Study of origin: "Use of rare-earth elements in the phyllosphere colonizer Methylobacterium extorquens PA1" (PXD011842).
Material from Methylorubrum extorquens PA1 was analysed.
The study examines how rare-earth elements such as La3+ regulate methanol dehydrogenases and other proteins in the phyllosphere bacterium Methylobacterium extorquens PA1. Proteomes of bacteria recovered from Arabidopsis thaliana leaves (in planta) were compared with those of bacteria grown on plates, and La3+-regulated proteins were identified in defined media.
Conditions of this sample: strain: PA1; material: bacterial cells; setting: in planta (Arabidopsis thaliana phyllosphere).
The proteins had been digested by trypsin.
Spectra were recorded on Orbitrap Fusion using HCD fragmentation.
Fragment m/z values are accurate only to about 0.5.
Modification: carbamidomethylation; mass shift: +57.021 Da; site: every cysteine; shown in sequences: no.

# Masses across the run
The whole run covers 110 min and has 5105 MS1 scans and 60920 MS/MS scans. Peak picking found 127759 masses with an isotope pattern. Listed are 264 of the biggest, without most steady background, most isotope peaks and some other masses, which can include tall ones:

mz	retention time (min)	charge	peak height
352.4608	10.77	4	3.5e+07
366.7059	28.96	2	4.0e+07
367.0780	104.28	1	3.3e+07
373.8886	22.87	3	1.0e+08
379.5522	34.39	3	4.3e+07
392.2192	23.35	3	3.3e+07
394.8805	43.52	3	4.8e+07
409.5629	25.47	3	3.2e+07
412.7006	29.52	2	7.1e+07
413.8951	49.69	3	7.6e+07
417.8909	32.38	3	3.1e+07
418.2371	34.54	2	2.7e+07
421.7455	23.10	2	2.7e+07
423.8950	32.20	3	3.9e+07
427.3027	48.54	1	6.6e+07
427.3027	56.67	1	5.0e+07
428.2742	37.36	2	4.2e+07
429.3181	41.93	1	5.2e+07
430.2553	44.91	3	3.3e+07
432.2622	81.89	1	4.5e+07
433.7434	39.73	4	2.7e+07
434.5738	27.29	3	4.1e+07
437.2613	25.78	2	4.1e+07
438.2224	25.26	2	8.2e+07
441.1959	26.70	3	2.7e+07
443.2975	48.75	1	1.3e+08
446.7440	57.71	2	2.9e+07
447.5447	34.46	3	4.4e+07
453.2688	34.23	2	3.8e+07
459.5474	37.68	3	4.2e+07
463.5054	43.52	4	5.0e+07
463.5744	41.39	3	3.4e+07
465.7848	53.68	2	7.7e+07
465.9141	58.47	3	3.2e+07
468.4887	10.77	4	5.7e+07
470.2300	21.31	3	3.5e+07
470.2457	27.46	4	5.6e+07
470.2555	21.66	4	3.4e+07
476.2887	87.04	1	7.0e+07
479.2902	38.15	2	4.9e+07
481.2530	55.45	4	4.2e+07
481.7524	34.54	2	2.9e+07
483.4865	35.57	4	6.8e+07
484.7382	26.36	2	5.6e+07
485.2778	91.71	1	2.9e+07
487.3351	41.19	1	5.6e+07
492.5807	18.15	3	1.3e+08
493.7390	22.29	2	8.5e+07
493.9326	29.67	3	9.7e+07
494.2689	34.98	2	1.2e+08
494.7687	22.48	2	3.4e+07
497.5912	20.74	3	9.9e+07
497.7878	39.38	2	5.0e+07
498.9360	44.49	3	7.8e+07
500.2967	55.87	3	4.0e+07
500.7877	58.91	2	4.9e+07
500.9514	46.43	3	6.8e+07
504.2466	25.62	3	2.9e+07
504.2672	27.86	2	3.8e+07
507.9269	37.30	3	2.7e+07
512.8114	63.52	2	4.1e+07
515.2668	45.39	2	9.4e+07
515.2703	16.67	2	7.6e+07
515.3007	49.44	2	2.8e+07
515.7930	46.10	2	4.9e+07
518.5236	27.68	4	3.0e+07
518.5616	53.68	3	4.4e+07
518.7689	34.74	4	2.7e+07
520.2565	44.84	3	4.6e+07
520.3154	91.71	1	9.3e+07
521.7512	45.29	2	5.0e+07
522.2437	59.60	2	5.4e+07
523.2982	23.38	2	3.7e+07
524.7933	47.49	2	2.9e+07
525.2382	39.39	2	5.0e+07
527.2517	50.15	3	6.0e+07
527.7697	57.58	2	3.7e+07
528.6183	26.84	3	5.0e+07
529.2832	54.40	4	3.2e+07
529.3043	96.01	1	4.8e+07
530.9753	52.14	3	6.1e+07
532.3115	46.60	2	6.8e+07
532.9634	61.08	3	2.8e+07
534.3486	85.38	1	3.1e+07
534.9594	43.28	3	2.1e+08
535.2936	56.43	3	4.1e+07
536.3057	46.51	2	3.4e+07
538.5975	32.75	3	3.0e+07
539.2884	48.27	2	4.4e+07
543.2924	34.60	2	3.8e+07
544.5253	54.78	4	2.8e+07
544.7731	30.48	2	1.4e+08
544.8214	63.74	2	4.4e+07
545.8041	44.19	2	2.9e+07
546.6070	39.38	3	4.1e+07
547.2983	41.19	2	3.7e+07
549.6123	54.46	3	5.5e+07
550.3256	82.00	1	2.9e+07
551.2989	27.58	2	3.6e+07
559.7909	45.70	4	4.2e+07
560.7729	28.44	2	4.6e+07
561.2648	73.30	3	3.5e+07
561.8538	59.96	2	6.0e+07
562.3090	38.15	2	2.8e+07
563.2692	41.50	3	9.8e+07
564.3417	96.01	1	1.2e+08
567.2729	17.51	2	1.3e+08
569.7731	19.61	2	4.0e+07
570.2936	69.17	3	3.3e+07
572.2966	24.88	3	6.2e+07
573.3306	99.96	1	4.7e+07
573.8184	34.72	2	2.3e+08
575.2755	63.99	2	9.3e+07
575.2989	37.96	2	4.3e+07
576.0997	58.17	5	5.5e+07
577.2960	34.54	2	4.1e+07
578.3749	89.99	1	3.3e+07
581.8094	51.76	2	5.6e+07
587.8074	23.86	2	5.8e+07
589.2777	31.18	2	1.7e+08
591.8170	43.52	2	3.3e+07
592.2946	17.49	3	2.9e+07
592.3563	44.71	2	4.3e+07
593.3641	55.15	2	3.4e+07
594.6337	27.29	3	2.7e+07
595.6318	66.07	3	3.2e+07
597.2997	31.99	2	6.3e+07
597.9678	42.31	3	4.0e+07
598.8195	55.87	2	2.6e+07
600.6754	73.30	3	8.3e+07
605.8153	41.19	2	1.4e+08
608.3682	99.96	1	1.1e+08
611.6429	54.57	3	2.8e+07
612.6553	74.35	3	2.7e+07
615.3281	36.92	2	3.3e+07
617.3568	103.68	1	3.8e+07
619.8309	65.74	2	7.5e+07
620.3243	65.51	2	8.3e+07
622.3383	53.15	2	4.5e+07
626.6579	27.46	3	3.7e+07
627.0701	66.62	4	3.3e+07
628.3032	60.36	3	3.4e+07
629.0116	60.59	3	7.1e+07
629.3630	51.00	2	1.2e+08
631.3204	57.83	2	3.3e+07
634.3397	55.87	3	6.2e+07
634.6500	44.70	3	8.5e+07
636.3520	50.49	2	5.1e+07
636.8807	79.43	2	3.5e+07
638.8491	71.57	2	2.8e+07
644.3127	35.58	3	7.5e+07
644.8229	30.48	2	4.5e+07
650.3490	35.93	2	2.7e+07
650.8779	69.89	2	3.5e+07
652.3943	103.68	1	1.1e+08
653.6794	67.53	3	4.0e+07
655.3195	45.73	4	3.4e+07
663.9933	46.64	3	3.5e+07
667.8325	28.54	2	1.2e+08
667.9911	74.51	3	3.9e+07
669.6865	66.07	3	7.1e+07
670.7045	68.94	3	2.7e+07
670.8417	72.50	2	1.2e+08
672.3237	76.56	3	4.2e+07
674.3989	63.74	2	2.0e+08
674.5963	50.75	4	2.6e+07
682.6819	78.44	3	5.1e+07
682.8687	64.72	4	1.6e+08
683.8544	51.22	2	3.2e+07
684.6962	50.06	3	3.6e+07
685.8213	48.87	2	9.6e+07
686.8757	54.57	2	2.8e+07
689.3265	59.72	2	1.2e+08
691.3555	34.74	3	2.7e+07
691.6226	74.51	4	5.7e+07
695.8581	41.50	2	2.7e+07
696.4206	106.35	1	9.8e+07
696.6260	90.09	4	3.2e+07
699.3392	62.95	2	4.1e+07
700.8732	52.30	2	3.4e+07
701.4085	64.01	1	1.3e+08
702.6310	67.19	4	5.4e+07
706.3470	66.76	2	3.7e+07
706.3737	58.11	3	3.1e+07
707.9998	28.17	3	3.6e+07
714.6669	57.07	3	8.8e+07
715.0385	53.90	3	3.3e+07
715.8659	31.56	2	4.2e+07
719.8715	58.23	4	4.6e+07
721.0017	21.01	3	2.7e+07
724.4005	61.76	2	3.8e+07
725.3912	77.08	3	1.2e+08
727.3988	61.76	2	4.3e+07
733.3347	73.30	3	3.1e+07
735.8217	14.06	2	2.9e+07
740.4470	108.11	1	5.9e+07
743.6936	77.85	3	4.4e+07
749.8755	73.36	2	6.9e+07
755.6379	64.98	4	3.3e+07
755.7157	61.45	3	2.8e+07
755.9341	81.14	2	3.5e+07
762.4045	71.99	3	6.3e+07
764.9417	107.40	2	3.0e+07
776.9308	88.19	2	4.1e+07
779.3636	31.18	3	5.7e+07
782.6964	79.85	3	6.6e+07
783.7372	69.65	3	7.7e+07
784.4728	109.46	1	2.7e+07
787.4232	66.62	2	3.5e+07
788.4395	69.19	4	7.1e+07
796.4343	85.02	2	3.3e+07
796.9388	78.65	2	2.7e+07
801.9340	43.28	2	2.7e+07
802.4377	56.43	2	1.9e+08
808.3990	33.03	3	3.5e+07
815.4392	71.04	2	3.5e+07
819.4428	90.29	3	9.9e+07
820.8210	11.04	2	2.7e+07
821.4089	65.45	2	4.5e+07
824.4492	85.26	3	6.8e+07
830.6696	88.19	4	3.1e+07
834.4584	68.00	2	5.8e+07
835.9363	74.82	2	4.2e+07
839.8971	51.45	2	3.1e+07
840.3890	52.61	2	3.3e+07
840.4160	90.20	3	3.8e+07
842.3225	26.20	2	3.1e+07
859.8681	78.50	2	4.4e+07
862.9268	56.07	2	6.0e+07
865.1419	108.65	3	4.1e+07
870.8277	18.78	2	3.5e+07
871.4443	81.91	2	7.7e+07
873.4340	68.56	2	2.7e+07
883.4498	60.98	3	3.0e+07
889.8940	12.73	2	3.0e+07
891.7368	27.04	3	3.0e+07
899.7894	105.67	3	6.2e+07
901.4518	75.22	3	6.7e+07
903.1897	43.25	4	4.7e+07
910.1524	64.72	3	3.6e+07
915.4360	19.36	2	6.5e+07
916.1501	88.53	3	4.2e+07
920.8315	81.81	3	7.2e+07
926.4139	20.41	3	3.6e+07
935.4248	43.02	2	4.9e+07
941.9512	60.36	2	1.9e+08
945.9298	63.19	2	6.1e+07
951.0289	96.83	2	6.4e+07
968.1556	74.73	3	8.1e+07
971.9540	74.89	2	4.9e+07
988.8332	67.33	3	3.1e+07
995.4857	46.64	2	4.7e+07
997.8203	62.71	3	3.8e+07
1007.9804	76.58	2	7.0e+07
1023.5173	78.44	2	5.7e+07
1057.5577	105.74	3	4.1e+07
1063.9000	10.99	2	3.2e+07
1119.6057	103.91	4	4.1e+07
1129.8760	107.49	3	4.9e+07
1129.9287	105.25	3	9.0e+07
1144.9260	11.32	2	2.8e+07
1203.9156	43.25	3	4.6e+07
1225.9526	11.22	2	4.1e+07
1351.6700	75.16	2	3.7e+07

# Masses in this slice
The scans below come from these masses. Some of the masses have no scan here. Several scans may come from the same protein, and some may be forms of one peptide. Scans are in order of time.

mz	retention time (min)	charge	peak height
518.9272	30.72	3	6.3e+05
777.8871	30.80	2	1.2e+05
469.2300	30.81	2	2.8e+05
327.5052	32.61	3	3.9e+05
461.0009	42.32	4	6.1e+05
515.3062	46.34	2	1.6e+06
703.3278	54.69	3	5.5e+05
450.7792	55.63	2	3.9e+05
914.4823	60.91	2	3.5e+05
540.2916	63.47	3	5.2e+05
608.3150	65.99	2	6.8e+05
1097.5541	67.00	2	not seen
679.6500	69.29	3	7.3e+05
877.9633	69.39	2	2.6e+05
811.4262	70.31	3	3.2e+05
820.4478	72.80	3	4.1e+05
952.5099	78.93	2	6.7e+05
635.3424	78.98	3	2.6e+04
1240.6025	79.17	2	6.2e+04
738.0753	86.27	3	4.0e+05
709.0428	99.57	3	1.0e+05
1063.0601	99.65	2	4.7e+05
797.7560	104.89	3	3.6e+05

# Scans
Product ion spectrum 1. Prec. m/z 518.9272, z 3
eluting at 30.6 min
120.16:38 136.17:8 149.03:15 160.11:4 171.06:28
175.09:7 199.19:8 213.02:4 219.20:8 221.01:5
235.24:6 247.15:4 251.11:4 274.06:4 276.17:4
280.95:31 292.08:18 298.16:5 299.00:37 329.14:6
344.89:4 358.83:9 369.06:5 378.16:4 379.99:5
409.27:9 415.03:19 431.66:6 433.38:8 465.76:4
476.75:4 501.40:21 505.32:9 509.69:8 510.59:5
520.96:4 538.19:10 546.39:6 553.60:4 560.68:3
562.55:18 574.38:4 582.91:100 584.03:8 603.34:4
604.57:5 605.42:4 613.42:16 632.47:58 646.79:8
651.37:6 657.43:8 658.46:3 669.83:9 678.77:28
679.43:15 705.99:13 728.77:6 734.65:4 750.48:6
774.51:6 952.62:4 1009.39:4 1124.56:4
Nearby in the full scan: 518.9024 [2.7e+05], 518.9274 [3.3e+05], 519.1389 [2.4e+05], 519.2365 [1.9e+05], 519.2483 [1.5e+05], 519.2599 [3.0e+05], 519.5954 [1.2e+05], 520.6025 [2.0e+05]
Rank 1: SGFVYARPDNATTR (confidence 99%)
Source protein: Putative cystathionine gamma-synthase, PLP-dependent (MetB) (TK0001_2924, A0A2N9AQA8, Methylorubrum extorquens)
What each peak is: 120.16 (immonium F) | 136.17 (immonium Y) | 175.09 (y1) | 274.06 (b3-H2O) | 276.17 (y2) | 292.08 (b3) | 465.76 (y8^2+) | 501.40 (y9^2+) | 562.55 (y5) | 582.91 (y10^2+) | 632.47 (y11^2+) | 705.99 (y12^2+) | 734.65 (y13^2+) | 774.51 (y7)

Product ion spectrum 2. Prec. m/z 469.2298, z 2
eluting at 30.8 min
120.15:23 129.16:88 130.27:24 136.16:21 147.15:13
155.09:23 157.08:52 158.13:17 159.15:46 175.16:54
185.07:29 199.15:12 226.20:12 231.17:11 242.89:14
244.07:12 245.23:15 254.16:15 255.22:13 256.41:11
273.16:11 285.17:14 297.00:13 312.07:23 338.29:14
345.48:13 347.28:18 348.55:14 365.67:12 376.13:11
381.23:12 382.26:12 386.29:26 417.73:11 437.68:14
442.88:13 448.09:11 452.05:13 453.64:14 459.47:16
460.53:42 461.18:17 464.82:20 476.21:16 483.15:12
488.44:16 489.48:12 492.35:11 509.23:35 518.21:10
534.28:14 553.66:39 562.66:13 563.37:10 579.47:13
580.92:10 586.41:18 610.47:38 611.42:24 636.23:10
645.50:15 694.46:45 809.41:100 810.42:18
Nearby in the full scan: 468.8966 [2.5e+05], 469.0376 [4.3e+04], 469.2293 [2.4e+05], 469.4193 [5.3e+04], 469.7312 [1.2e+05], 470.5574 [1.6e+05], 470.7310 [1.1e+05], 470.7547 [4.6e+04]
Rank 1: KDAFWDR (confidence 98%)
Source protein: Putative cystathionine gamma-synthase, PLP-dependent (MetB) (TK0001_2924, A0A2N9AQA8, Methylorubrum extorquens)
What each peak is: 120.15 (immonium F) | 157.08 (y1-H2O) | 159.15 (immonium W) | 175.16 (y1) | 226.20 (b2-H2O) | 273.16 (y2-NH3) | 460.53 (p-H2O^2+) | 476.21 (y3) | 694.46 (y5) | 809.41 (y6) | 810.42 (y6 iso1)

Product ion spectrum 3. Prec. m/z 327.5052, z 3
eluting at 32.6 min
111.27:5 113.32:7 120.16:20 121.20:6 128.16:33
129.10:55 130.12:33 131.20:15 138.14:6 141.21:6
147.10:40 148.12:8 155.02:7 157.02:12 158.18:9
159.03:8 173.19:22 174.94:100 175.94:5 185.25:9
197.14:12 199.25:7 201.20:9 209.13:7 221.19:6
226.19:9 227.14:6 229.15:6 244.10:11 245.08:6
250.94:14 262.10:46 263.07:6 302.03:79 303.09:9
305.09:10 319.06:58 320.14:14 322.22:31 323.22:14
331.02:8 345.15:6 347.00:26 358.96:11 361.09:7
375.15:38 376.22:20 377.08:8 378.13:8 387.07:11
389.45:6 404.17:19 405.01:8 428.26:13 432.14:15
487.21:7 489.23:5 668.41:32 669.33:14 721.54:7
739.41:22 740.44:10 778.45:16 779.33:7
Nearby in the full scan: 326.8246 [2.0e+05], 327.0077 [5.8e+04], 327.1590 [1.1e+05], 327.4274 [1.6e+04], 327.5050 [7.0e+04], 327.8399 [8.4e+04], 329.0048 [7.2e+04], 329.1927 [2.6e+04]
Rank 1: no peptide assigned

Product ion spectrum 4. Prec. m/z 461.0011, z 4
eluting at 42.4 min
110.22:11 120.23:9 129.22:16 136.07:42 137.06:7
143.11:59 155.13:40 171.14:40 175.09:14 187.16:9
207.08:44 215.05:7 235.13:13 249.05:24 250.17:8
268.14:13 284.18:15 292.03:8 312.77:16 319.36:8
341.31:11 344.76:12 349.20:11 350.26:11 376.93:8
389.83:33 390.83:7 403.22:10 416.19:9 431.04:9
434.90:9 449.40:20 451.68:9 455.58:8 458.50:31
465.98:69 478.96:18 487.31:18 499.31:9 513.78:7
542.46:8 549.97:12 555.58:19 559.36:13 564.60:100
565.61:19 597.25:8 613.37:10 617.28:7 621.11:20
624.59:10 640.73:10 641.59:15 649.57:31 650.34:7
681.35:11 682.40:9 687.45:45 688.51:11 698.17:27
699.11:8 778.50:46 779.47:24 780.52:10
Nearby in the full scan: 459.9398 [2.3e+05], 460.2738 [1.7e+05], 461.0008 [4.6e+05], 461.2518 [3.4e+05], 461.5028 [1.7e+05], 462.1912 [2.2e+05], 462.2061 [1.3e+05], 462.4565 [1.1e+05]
Rank 1: AVLYPGLPDHPGHAVAAR (confidence 99%)
Source protein: Putative cystathionine gamma-synthase, PLP-dependent (MetB) (TK0001_2924, A0A2N9AQA8, Methylorubrum extorquens)
What each peak is: 110.22 (immonium H) | 136.07 (immonium Y) | 143.11 (a2) | 171.14 (b2) | 175.09 (y1) | 284.18 (b3) | 312.77 (y6^2+) | 341.31 (y7^2+) | 389.83 (y8^2+) | 416.19 (y4) | 458.50 (y9^2+) | 465.98 (y14^3+) | 487.31 (y5) | 564.60 (y11^2+) | 621.11 (y12^2+) | 649.57 (y13^2+) | 681.35 (y7) | 698.17 (y14^2+) | 778.50 (y8)

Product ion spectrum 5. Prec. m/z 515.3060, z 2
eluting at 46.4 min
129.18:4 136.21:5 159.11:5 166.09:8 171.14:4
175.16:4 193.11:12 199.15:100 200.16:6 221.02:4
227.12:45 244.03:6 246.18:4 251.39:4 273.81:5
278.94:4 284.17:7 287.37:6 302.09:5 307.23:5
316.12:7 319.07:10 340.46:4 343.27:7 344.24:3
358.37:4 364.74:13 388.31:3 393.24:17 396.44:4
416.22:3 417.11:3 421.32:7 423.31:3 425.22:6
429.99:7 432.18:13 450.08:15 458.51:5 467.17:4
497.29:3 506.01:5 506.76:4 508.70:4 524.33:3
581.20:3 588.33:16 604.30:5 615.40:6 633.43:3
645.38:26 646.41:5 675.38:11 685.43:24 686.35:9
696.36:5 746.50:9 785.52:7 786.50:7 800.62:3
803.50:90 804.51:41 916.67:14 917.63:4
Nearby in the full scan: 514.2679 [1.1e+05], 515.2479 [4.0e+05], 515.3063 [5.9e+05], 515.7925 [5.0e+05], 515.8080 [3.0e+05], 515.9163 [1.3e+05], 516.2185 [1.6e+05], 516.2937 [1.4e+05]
Rank 1: ILGTGGVLGSR (confidence 99%)
Source protein: Putative thiamine-phosphate pyrophosphorylase (TMP pyrophosphorylase) (TMP-PPase) (Thiamine-phosphate synthase) (KEC54_13310, A0A1P8QUG3, Methylorubrum extorquens)
What each peak is: 175.16 (y1) | 199.15 (a2) | 227.12 (b2) | 284.17 (b3) | 302.09 (y3-NH3) | 319.07 (y3) | 364.74 (y8-H2O^2+) | 393.24 (y9-H2O^2+) | 432.18 (y4) | 588.33 (y6) | 645.38 (y7) | 646.41 (y7 iso1) | 746.50 (y8) | 803.50 (y9) | 804.51 (y9 iso1) | 916.67 (y10) | 917.63 (y10 iso1)

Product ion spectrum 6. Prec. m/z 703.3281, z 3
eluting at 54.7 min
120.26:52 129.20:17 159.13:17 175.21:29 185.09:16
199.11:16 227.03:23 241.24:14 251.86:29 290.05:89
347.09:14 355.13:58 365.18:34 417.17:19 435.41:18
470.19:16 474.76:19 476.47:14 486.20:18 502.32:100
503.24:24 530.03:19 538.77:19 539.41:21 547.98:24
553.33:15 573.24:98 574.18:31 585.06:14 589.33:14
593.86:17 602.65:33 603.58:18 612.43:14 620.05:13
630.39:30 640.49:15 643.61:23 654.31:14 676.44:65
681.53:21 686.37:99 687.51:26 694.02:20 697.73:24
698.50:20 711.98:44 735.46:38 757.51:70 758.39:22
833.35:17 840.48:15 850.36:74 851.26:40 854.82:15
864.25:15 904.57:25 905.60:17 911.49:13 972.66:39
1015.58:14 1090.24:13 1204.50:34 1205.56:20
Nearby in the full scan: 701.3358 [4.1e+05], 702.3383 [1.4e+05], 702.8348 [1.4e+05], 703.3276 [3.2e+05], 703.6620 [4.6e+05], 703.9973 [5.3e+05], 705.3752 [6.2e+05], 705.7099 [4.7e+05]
Rank 1: HNLPSGEDPEQFALAPDDR (confidence 99%)
Source protein: YNCE-like beta-propeller domain-containing protein (TK0001_4737, A0A2N9AVI3, Methylorubrum extorquens)
What each peak is: 120.26 (immonium F) | 175.21 (y1) | 290.05 (y2) | 347.09 (b3-H2O) | 365.18 (b3) | 502.32 (y4) | 503.24 (y4 iso1) | 538.77 (b10^2+) | 573.24 (y5) | 574.18 (y5 iso1) | 589.33 (b6-NH3) | 593.86 (b11-H2O^2+) | 602.65 (b11^2+) | 676.44 (b12^2+) | 686.37 (y6) | 711.98 (b13^2+) | 735.46 (b7) | 757.51 (y7) | 758.39 (y7 iso1) | 833.35 (b8-NH3) | 850.36 (b8) | 851.26 (b8 iso1) | 904.57 (y8) | 905.60 (y8 iso1) | 1204.50 (b11) | 1205.56 (b11 iso1)

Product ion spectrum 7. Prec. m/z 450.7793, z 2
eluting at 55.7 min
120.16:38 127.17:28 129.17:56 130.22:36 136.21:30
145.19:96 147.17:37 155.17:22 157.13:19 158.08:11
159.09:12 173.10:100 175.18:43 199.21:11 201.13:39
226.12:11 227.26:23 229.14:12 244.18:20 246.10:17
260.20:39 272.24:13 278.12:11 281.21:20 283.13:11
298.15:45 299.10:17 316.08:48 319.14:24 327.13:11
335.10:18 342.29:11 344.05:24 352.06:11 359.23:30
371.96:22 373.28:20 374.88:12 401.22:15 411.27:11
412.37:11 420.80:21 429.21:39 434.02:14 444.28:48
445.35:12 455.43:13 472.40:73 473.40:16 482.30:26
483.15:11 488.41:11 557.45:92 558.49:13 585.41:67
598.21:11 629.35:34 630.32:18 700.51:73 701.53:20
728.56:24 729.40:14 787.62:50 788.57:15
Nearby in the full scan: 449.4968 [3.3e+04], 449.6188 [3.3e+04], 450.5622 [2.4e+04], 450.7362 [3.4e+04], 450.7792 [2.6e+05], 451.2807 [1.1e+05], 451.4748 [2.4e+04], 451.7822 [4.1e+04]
Rank 1: LSDLLLAR (confidence 95%)
Source protein: Cobalamin B12-binding domain-containing protein (KEC54_27450, A0AAX3WEQ4, Methylorubrum extorquens)
What each peak is: 157.13 (y1-H2O) | 173.10 (a2) | 175.18 (y1) | 201.13 (b2) | 229.14 (y2-NH3) | 246.10 (y2) | 298.15 (b3-H2O) | 316.08 (b3) | 359.23 (y3) | 411.27 (b4-H2O) | 429.21 (b4) | 472.40 (y4) | 473.40 (y4 iso1) | 585.41 (y5) | 700.51 (y6) | 701.53 (y6 iso1) | 787.62 (y7) | 788.57 (y7 iso1)

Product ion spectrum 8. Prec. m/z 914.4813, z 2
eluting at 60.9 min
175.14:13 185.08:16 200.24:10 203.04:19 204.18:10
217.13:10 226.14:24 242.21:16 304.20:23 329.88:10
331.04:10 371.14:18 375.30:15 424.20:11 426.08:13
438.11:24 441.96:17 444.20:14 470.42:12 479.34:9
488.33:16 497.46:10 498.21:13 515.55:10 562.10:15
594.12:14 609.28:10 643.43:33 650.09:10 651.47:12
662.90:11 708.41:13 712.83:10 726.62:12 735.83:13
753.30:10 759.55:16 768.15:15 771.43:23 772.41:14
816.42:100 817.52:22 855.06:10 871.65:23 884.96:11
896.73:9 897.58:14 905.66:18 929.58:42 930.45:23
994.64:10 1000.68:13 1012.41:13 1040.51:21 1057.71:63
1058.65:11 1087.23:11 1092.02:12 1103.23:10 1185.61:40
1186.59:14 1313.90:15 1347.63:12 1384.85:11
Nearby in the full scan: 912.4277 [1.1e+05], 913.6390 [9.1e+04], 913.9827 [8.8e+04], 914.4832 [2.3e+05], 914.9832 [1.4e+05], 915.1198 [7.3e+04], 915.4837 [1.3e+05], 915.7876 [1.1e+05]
Rank 1: LAGSDAQQGALGGTLLAER (confidence 99%)
Source protein: Branched-chain amino acid ABC transporter substrate-binding protein (KEC54_06025, A0AAX3WKA1, Methylorubrum extorquens)
What each peak is: 175.14 (y1) | 185.08 (b2) | 242.21 (b3) | 304.20 (y2) | 375.30 (y3) | 444.20 (b5) | 470.42 (y4-H2O) | 488.33 (y4) | 643.43 (b7) | 753.30 (b8-H2O) | 759.55 (y7) | 771.43 (b8) | 772.41 (b8 iso1) | 816.42 (y8) | 817.52 (y8 iso1) | 905.66 (p-H2O^2+) | 929.58 (y9) | 930.45 (y9 iso1) | 994.64 (b11-H2O) | 1000.68 (y10) | 1012.41 (b11) | 1057.71 (y11) | 1058.65 (y11 iso1) | 1185.61 (y12) | 1186.59 (y12 iso1) | 1313.90 (y13) | 1384.85 (y14)

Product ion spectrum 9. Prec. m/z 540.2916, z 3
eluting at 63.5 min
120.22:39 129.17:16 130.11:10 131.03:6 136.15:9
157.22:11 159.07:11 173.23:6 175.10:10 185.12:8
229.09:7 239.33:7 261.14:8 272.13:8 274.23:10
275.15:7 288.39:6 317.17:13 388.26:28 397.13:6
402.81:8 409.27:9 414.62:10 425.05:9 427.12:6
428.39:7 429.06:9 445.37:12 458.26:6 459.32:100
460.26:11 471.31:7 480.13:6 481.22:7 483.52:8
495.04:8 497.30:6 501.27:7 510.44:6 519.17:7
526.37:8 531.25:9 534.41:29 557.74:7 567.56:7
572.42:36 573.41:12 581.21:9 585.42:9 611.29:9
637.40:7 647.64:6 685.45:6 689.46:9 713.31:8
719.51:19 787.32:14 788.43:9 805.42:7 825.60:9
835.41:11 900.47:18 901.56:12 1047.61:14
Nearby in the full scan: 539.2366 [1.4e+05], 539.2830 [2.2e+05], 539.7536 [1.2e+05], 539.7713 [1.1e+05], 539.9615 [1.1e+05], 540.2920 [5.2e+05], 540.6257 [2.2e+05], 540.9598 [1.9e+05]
Rank 1: YAKPDPDLFLAAAAR (confidence 99%)
Source protein: HAD family hydrolase (BK022_19245, A0A1S1NXI6, Methylorubrum extorquens)
What each peak is: 120.22 (immonium F) | 136.15 (immonium Y) | 157.22 (y1-H2O) | 159.07 (y3^2+) | 175.10 (y1) | 229.09 (y2-NH3) | 288.39 (b5^2+) | 317.17 (y3) | 388.26 (y4) | 459.32 (y5) | 534.41 (p-H2O^3+) | 572.42 (y6) | 573.41 (y6 iso1) | 581.21 (b10^2+) | 719.51 (y7) | 787.32 (b7) | 788.43 (b7 iso1) | 900.47 (b8) | 901.56 (b8 iso1) | 1047.61 (b9)

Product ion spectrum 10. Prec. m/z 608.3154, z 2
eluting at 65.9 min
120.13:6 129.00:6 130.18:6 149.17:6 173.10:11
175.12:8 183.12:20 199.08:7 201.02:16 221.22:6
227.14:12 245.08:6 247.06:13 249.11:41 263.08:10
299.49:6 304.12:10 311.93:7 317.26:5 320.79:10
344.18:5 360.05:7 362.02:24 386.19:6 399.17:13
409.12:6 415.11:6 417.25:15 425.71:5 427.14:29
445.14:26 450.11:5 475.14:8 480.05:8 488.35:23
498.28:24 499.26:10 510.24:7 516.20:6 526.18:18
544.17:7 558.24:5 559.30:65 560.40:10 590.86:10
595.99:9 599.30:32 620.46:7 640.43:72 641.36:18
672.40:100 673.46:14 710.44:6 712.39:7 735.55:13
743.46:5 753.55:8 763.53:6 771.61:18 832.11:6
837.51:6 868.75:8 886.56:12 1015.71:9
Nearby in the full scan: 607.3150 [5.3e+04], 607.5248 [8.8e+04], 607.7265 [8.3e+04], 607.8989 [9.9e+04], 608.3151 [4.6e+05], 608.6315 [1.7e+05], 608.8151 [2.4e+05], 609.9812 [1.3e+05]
Rank 1: EAEDVIAALER (confidence 99%)
Source protein: Putative cystathionine gamma-synthase, PLP-dependent (MetB) (TK0001_2924, A0A2N9AQA8, Methylorubrum extorquens)
What each peak is: 173.10 (a2) | 175.12 (y1) | 183.12 (b2-H2O) | 201.02 (b2) | 304.12 (y2) | 386.19 (y7^2+) | 399.17 (y3-H2O) | 417.25 (y3) | 427.14 (b4-H2O) | 445.14 (b4) | 488.35 (y4) | 516.20 (a5) | 526.18 (b5-H2O) | 544.17 (b5) | 559.30 (y5) | 560.40 (y5 iso1) | 599.30 (p-H2O^2+) | 672.40 (y6) | 673.46 (y6 iso1) | 710.44 (b7-H2O) | 753.55 (y7-H2O) | 771.61 (y7) | 886.56 (y8)

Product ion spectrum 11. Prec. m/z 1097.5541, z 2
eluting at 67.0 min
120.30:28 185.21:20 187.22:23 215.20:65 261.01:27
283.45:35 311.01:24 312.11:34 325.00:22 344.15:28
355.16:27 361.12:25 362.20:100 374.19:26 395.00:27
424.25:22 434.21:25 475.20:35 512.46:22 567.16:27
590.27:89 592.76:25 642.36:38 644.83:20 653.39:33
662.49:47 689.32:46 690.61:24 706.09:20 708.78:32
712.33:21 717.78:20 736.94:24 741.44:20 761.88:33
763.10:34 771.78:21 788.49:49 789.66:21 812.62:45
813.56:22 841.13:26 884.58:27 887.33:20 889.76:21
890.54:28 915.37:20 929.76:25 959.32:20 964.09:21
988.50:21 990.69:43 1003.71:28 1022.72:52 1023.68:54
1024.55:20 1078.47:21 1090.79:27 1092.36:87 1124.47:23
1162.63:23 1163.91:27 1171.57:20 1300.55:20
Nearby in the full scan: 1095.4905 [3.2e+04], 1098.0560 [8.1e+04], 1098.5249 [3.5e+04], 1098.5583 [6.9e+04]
Rank 1: TLFIANEENATTTVVDAQTR (confidence 99%)
Source protein: YNCE-like beta-propeller domain-containing protein (TK0001_4737, A0A2N9AVI3, Methylorubrum extorquens)
What each peak is: 120.30 (immonium F) | 187.22 (a2) | 215.20 (b2) | 344.15 (b3-H2O) | 362.20 (b3) | 475.20 (y4 or b4) | 590.27 (y5) | 642.36 (b6-H2O) | 689.32 (y6) | 788.49 (y7) | 789.66 (y7 iso1) | 890.54 (a8) | 990.69 (y9 or y18^2+) | 1162.63 (y11)

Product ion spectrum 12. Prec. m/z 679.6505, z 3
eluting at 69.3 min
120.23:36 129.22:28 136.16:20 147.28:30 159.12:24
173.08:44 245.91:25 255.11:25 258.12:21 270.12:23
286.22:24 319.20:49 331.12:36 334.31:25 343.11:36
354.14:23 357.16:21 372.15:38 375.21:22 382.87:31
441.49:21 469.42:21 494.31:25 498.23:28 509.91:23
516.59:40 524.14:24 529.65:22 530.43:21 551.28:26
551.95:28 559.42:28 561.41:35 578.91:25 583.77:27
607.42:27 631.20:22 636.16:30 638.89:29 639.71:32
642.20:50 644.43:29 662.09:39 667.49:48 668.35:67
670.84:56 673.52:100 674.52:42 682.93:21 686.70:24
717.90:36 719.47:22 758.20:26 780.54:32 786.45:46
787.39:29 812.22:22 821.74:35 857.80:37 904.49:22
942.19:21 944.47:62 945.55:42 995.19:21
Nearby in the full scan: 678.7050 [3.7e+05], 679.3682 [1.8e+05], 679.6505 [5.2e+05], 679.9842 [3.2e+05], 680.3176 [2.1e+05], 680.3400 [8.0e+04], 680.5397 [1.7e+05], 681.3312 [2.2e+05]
Rank 1: not identified

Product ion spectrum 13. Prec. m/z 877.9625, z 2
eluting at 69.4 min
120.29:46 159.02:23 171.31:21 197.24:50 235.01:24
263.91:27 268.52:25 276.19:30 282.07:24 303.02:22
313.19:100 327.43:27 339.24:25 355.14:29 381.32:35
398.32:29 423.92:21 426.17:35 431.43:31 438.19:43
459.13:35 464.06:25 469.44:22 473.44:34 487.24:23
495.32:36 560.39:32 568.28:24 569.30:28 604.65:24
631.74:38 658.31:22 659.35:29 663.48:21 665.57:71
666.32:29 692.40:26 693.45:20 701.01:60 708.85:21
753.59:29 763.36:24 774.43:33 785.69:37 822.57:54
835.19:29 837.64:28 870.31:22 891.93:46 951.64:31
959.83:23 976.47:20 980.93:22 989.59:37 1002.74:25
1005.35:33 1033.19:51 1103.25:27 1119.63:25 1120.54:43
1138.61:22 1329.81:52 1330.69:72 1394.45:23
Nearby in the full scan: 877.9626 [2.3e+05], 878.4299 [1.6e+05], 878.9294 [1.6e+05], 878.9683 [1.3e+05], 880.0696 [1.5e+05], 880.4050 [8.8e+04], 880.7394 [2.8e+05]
Rank 1: IGLAAPLSGPDAGFGQGAR (confidence 99%)
Source protein: Branched-chain amino acid ABC transporter substrate-binding protein (KEC54_06025, A0AAX3WKA1, Methylorubrum extorquens)
What each peak is: 120.29 (immonium F) | 171.31 (b2) | 303.02 (y3) | 355.14 (b4) | 398.32 (a5) | 426.17 (b5) | 431.43 (y4) | 560.39 (y12^2+) | 665.57 (y14^2+) | 692.40 (y7) | 701.01 (y15^2+) | 763.36 (y8) | 1119.63 (y12) | 1120.54 (b13) | 1329.81 (y14)

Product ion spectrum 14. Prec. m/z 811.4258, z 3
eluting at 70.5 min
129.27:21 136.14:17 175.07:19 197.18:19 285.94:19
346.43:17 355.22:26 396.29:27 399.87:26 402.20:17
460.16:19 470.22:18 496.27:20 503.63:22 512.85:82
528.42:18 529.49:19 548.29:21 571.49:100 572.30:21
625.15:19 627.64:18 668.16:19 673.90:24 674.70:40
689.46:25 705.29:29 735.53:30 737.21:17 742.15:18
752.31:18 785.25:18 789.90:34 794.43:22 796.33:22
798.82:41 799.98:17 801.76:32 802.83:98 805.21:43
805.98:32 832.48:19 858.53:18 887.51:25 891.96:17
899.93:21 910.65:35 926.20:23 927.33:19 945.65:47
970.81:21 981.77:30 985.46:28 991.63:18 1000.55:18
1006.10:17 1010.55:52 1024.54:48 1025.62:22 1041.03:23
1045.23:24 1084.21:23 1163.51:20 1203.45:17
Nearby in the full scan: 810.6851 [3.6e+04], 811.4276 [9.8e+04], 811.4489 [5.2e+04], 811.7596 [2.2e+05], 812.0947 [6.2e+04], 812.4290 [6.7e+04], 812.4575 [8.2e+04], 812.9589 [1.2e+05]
Rank 1: METAGHNLVALGVDPEQVPVVTR (confidence 90%)
Source protein: HAD family hydrolase (BK022_19245, A0A1S1NXI6, Methylorubrum extorquens)
What each peak is: 175.07 (y1) | 399.87 (y7^2+) | 512.85 (b10^2+ or y9^2+) | 571.49 (y5) | 572.30 (y5 iso1) | 705.29 (y13^2+ or b14^2+) | 789.90 (y15^2+) | 798.82 (y7) | 799.98 (y7 iso1) | 1000.55 (y19^2+) | 1024.54 (y9 or b10)

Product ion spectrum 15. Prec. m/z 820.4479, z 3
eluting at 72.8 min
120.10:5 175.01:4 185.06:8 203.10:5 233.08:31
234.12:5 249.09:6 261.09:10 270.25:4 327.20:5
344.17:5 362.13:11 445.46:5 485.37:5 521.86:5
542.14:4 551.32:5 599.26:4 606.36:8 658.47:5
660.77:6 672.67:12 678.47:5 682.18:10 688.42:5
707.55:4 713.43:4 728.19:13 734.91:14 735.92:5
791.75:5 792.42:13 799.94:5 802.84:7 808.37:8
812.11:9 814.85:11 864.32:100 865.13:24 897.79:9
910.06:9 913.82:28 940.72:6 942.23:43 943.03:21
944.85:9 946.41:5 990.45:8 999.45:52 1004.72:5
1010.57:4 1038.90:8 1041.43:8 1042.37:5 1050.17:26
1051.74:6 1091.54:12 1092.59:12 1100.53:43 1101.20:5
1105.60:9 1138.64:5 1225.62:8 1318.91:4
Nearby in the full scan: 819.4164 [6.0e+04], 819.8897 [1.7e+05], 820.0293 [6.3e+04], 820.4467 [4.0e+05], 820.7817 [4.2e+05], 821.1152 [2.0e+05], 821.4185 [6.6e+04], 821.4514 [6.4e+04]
Rank 1: LFTTNGVSGDVTVIDVATQRPIR (confidence 99%)
Source protein: YNCE-like beta-propeller domain-containing protein (TK0001_4737, A0A2N9AVI3, Methylorubrum extorquens)
What each peak is: 120.10 (immonium F) | 175.01 (y1) | 233.08 (a2) | 261.09 (b2) | 344.17 (b3-H2O) | 362.13 (b3) | 734.91 (y13^2+) | 792.42 (y14^2+ or a8) | 864.32 (y16^2+) | 913.82 (y17^2+) | 942.23 (y18^2+) | 999.45 (y19^2+) | 1091.54 (b11) | 1100.53 (y21^2+)

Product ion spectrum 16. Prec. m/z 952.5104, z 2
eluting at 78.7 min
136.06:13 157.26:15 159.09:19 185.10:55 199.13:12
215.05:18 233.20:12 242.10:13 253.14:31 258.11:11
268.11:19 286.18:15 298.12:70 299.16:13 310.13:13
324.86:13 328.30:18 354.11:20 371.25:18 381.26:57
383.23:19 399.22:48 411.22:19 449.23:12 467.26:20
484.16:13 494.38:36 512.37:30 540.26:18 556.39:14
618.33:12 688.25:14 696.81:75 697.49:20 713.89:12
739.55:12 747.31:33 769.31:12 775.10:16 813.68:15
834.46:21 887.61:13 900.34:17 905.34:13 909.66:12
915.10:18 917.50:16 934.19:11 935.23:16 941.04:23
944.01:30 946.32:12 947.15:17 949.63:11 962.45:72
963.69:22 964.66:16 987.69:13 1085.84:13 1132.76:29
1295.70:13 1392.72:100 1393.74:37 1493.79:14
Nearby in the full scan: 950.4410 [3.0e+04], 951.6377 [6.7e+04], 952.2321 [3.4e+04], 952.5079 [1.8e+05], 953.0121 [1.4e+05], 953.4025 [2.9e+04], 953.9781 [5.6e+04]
Rank 1: LALLTPYGLGASEAEATAR (confidence 99%)
Source protein: Putative thiamine-phosphate pyrophosphorylase (TMP pyrophosphorylase) (TMP-PPase) (Thiamine-phosphate synthase) (KEC54_13310, A0A1P8QUG3, Methylorubrum extorquens)
What each peak is: 136.06 (immonium Y) | 185.10 (b2) | 298.12 (b3) | 383.23 (a4) | 411.22 (b4) | 494.38 (b5-H2O) | 512.37 (b5) | 618.33 (y6) | 696.81 (y14^2+) | 747.31 (y7) | 834.46 (y8) | 905.34 (y9) | 962.45 (y10) | 1132.76 (y12) | 1295.70 (y13) | 1392.72 (y14) | 1393.74 (y14 iso1) | 1493.79 (y15)

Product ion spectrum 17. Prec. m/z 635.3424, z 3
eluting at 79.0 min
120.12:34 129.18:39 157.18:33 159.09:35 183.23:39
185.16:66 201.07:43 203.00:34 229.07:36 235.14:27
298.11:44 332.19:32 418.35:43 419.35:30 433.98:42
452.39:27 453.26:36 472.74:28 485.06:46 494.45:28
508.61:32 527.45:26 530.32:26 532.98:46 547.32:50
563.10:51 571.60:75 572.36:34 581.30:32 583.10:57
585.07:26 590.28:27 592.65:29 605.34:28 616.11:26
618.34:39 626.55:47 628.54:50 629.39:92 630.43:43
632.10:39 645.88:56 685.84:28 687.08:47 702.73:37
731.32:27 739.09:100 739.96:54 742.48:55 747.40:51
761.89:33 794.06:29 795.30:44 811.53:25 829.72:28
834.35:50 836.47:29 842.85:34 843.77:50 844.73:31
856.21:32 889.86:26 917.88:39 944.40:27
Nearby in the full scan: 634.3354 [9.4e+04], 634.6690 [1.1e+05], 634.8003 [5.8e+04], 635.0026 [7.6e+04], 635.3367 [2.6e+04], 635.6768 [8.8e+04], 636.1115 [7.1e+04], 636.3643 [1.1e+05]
The same neutral mass as scan 16, at another charge and at about the same time. The peaks in common include scan 16's b2, y6, y7 and y8.
Rank 1: LALLTPYGLGASEAEATAR (confidence 99%)
Source protein: Putative thiamine-phosphate pyrophosphorylase (TMP pyrophosphorylase) (TMP-PPase) (Thiamine-phosphate synthase) (KEC54_13310, A0A1P8QUG3, Methylorubrum extorquens)
What each peak is: 157.18 (a2 or y1-H2O) | 185.16 (b2) | 418.35 (y4) | 453.26 (y9^2+) | 472.74 (y10-H2O^2+) | 494.45 (b5-H2O) | 530.32 (y5-NH3) | 547.32 (y5) | 618.34 (y6) | 629.39 (p-H2O^3+) | 747.40 (y7) | 811.53 (b8-H2O) | 834.35 (y8)

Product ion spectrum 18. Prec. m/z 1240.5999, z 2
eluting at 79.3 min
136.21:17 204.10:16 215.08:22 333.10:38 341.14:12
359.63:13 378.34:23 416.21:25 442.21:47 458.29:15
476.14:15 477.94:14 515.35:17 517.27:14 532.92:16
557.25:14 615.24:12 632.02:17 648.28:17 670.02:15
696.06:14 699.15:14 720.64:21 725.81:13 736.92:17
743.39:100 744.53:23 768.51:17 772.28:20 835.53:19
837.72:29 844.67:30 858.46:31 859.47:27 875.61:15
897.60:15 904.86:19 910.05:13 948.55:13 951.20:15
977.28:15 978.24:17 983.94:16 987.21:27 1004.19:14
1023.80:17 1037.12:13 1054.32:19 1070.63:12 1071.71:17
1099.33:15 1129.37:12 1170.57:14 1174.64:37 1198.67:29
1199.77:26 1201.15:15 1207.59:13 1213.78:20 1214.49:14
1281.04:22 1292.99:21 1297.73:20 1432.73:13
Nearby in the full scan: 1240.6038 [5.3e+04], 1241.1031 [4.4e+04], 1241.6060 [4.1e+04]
Rank 1: TLYVCASDSDAVQVIDPETGALR (confidence 99%)
Source protein: YNCE-like beta-propeller domain-containing protein (TK0001_4737, A0A2N9AVI3, Methylorubrum extorquens)
What each peak is: 136.21 (immonium Y) | 215.08 (b2) | 378.34 (b3) | 416.21 (y4) | 517.27 (y5) | 743.39 (y7) | 744.53 (y7 iso1) | 858.46 (y8) | 1070.63 (y10) | 1198.67 (y11) | 1199.77 (y11 iso1) | 1297.73 (y12)

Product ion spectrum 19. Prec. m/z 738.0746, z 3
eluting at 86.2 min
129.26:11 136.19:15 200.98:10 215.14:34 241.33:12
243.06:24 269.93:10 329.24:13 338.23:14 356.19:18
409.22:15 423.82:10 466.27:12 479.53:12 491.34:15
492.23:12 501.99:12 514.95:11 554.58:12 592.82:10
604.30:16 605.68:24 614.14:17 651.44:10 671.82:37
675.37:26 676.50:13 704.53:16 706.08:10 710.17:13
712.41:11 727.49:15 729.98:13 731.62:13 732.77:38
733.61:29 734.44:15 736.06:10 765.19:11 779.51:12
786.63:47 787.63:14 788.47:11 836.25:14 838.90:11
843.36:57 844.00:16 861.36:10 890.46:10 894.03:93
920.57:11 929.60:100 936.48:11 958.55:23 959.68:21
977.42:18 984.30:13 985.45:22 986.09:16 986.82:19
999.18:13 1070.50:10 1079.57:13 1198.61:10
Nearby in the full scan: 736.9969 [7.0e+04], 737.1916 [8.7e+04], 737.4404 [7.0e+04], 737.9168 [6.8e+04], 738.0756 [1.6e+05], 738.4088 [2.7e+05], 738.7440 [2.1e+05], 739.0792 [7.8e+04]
Rank 1: ELLATLTENRIPWAIATSGR (confidence 99%)
Source protein: HAD family hydrolase (BK022_19245, A0A1S1NXI6, Methylorubrum extorquens)
What each peak is: 215.14 (a2) | 243.06 (b2) | 338.23 (b3-H2O or y7^2+) | 356.19 (b3) | 409.22 (b4-H2O) | 604.30 (y6) | 671.82 (y12^2+) | 675.37 (y7) | 736.06 (y13^2+) | 786.63 (y14^2+) | 843.36 (y15^2+) | 861.36 (y8 or b15^2+) | 958.55 (y9) | 985.45 (b9)

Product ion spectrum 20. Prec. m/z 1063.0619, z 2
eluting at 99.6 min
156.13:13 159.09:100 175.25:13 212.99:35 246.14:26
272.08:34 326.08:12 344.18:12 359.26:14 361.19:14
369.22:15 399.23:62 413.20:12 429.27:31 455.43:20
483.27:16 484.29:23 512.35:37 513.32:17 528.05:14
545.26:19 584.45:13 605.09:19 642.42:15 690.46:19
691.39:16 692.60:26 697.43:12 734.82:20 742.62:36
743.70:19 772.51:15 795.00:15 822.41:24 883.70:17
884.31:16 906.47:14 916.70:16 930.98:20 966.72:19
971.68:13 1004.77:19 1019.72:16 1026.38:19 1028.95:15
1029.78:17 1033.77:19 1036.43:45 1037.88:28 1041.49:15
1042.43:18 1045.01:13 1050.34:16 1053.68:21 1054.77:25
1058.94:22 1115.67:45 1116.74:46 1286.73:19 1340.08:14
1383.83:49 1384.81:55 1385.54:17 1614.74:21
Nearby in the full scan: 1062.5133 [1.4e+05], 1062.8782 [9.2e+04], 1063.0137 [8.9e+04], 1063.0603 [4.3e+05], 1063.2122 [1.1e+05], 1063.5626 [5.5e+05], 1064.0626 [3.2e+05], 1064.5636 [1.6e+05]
Rank 1: LVWIETPGNPLCTVADIAR (confidence 99%)
Source protein: Putative cystathionine gamma-synthase, PLP-dependent (MetB) (TK0001_2924, A0A2N9AQA8, Methylorubrum extorquens)
What each peak is: 159.09 (immonium W) | 175.25 (y1) | 212.99 (b2) | 246.14 (y2) | 359.26 (y3) | 399.23 (b3) | 484.29 (a4) | 512.35 (b4) | 545.26 (y5) | 692.60 (y13^2+) | 742.62 (b6) | 743.70 (b6 iso1) | 1115.67 (y10) | 1286.73 (y12) | 1383.83 (y13)

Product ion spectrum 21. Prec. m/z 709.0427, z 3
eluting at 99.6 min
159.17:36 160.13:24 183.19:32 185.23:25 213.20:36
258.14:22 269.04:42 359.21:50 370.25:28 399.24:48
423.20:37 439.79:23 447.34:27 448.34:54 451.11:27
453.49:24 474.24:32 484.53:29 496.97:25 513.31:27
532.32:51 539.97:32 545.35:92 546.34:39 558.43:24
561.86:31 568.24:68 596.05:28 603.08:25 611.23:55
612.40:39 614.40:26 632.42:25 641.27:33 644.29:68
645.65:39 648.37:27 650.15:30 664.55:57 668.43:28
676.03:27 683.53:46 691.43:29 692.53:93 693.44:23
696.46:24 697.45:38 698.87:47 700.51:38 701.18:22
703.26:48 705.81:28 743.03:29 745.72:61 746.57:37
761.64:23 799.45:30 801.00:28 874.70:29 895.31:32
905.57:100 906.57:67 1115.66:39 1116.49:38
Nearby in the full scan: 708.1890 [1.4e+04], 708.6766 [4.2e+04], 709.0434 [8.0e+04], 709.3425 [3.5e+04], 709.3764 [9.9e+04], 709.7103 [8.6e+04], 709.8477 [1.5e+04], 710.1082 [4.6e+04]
Same neutral mass as scan 20, in a different charge state and at about the same time. Shared peaks include that scan's b2, b3, y3, y5, y10 and y13^2+.
Rank 1: LVWIETPGNPLCTVADIAR (confidence 99%)
Source protein: Putative cystathionine gamma-synthase, PLP-dependent (MetB) (TK0001_2924, A0A2N9AQA8, Methylorubrum extorquens)
What each peak is: 159.17 (immonium W) | 185.23 (a2) | 213.20 (b2) | 359.21 (y3) | 399.24 (b3) | 453.49 (y8^2+) | 474.24 (y4) | 496.97 (b9-H2O^2+) | 545.35 (y5) | 546.34 (y5 iso1) | 558.43 (y10^2+) | 611.23 (b11^2+) | 641.27 (b5) | 644.29 (y6 or y12^2+) | 692.53 (y13^2+) | 703.26 (p-H2O^3+) | 743.03 (y14^2+) | 905.57 (y8) | 906.57 (y8 iso1) | 1115.66 (y10)

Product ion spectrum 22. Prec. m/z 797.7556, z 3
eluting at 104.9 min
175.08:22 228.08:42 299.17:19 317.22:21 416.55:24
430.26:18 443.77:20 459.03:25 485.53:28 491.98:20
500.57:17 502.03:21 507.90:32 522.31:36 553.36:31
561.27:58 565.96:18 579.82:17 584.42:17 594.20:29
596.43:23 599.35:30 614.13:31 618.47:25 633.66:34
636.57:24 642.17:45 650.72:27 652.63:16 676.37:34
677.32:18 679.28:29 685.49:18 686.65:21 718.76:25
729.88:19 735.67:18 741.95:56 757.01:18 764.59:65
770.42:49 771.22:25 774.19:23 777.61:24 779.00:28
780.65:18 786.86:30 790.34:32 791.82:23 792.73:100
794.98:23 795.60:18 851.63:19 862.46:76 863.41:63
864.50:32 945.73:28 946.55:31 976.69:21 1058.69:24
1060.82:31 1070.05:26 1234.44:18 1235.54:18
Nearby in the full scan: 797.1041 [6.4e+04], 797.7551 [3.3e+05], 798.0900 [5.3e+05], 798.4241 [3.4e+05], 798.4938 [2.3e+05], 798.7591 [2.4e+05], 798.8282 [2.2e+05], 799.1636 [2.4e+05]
Rank 1: LNAPIEHAVIVGDSIWDMLAAR (confidence 99%)
Source protein: HAD family hydrolase (BK022_19245, A0A1S1NXI6, Methylorubrum extorquens)
What each peak is: 175.08 (y1) | 228.08 (b2) | 299.17 (b3) | 317.22 (y3) | 430.26 (y4) | 561.27 (y5) | 676.37 (y6) | 677.32 (y6 iso1) | 791.82 (p-H2O^3+) | 862.46 (y7) | 1058.69 (b10) | 1234.44 (y11) | 1235.54 (y11 iso1)

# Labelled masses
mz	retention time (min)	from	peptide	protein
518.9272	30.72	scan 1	SGFVYARPDNATTR	Putative cystathionine gamma-synthase, PLP-dependent (MetB) (A0A2N9AQA8)
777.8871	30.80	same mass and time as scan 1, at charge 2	SGFVYARPDNATTR	Putative cystathionine gamma-synthase, PLP-dependent (MetB) (A0A2N9AQA8)
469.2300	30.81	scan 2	KDAFWDR	Putative cystathionine gamma-synthase, PLP-dependent (MetB) (A0A2N9AQA8)
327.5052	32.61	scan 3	unknown	-
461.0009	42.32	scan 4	AVLYPGLPDHPGHAVAAR	Putative cystathionine gamma-synthase, PLP-dependent (MetB) (A0A2N9AQA8)
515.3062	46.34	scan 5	ILGTGGVLGSR	Putative thiamine-phosphate pyrophosphorylase (TMP pyrophosphorylase) (TMP-PPase) (Thiamine-phosphate synthase) (A0A1P8QUG3)
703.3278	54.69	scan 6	HNLPSGEDPEQFALAPDDR	YNCE-like beta-propeller domain-containing protein (A0A2N9AVI3)
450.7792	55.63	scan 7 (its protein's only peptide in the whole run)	LSDLLLAR	Cobalamin B12-binding domain-containing protein (A0AAX3WEQ4) (rests on one peptide)
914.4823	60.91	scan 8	LAGSDAQQGALGGTLLAER	Branched-chain amino acid ABC transporter substrate-binding protein (A0AAX3WKA1)
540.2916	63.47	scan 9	YAKPDPDLFLAAAAR	HAD family hydrolase (A0A1S1NXI6)
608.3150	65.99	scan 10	EAEDVIAALER	Putative cystathionine gamma-synthase, PLP-dependent (MetB) (A0A2N9AQA8)
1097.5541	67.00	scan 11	TLFIANEENATTTVVDAQTR	YNCE-like beta-propeller domain-containing protein (A0A2N9AVI3)
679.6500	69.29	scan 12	unknown	-
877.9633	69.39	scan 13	IGLAAPLSGPDAGFGQGAR	Branched-chain amino acid ABC transporter substrate-binding protein (A0AAX3WKA1)
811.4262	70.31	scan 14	METAGHNLVALGVDPEQVPVVTR	HAD family hydrolase (A0A1S1NXI6)
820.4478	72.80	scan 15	LFTTNGVSGDVTVIDVATQRPIR	YNCE-like beta-propeller domain-containing protein (A0A2N9AVI3)
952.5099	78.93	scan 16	LALLTPYGLGASEAEATAR	Putative thiamine-phosphate pyrophosphorylase (TMP pyrophosphorylase) (TMP-PPase) (Thiamine-phosphate synthase) (A0A1P8QUG3)
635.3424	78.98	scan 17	LALLTPYGLGASEAEATAR	Putative thiamine-phosphate pyrophosphorylase (TMP pyrophosphorylase) (TMP-PPase) (Thiamine-phosphate synthase) (A0A1P8QUG3)
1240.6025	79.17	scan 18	TLYVCASDSDAVQVIDPETGALR	YNCE-like beta-propeller domain-containing protein (A0A2N9AVI3)
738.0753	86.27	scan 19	ELLATLTENRIPWAIATSGR	HAD family hydrolase (A0A1S1NXI6)
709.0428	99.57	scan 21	LVWIETPGNPLCTVADIAR	Putative cystathionine gamma-synthase, PLP-dependent (MetB) (A0A2N9AQA8)
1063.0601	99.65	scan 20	LVWIETPGNPLCTVADIAR	Putative cystathionine gamma-synthase, PLP-dependent (MetB) (A0A2N9AQA8)
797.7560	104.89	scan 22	LNAPIEHAVIVGDSIWDMLAAR	HAD family hydrolase (A0A1S1NXI6)

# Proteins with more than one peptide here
- Scans 1, 2, 4, 10, 20 and 21: 5 peptides of Putative cystathionine gamma-synthase, PLP-dependent (MetB) (TK0001_2924, A0A2N9AQA8, Methylorubrum extorquens). These scans cover residues 68-92, 167-185, 243-249 and 302-319 of its 409 residues.
- Scans 5, 16 and 17: 2 peptides of Putative thiamine-phosphate pyrophosphorylase (TMP pyrophosphorylase) (TMP-PPase) (Thiamine-phosphate synthase) (KEC54_13310, A0A1P8QUG3, Methylorubrum extorquens). These scans cover residues 13-31 and 120-130 of its 222 residues.
- Scans 6, 11, 15 and 18: 4 peptides of YNCE-like beta-propeller domain-containing protein (TK0001_4737, A0A2N9AVI3, Methylorubrum extorquens). These scans cover residues 94-155 and 313-335 of its 362 residues.
- Scans 8 and 13: 2 peptides of Branched-chain amino acid ABC transporter substrate-binding protein (KEC54_06025, A0AAX3WKA1, Methylorubrum extorquens). These scans cover residues 27-45 and 139-157 of its 370 residues.
- Scans 9, 14, 19 and 22: 4 peptides of HAD family hydrolase (BK022_19245, A0A1S1NXI6, Methylorubrum extorquens). These scans cover residues 96-138 and 143-179 of its 224 residues.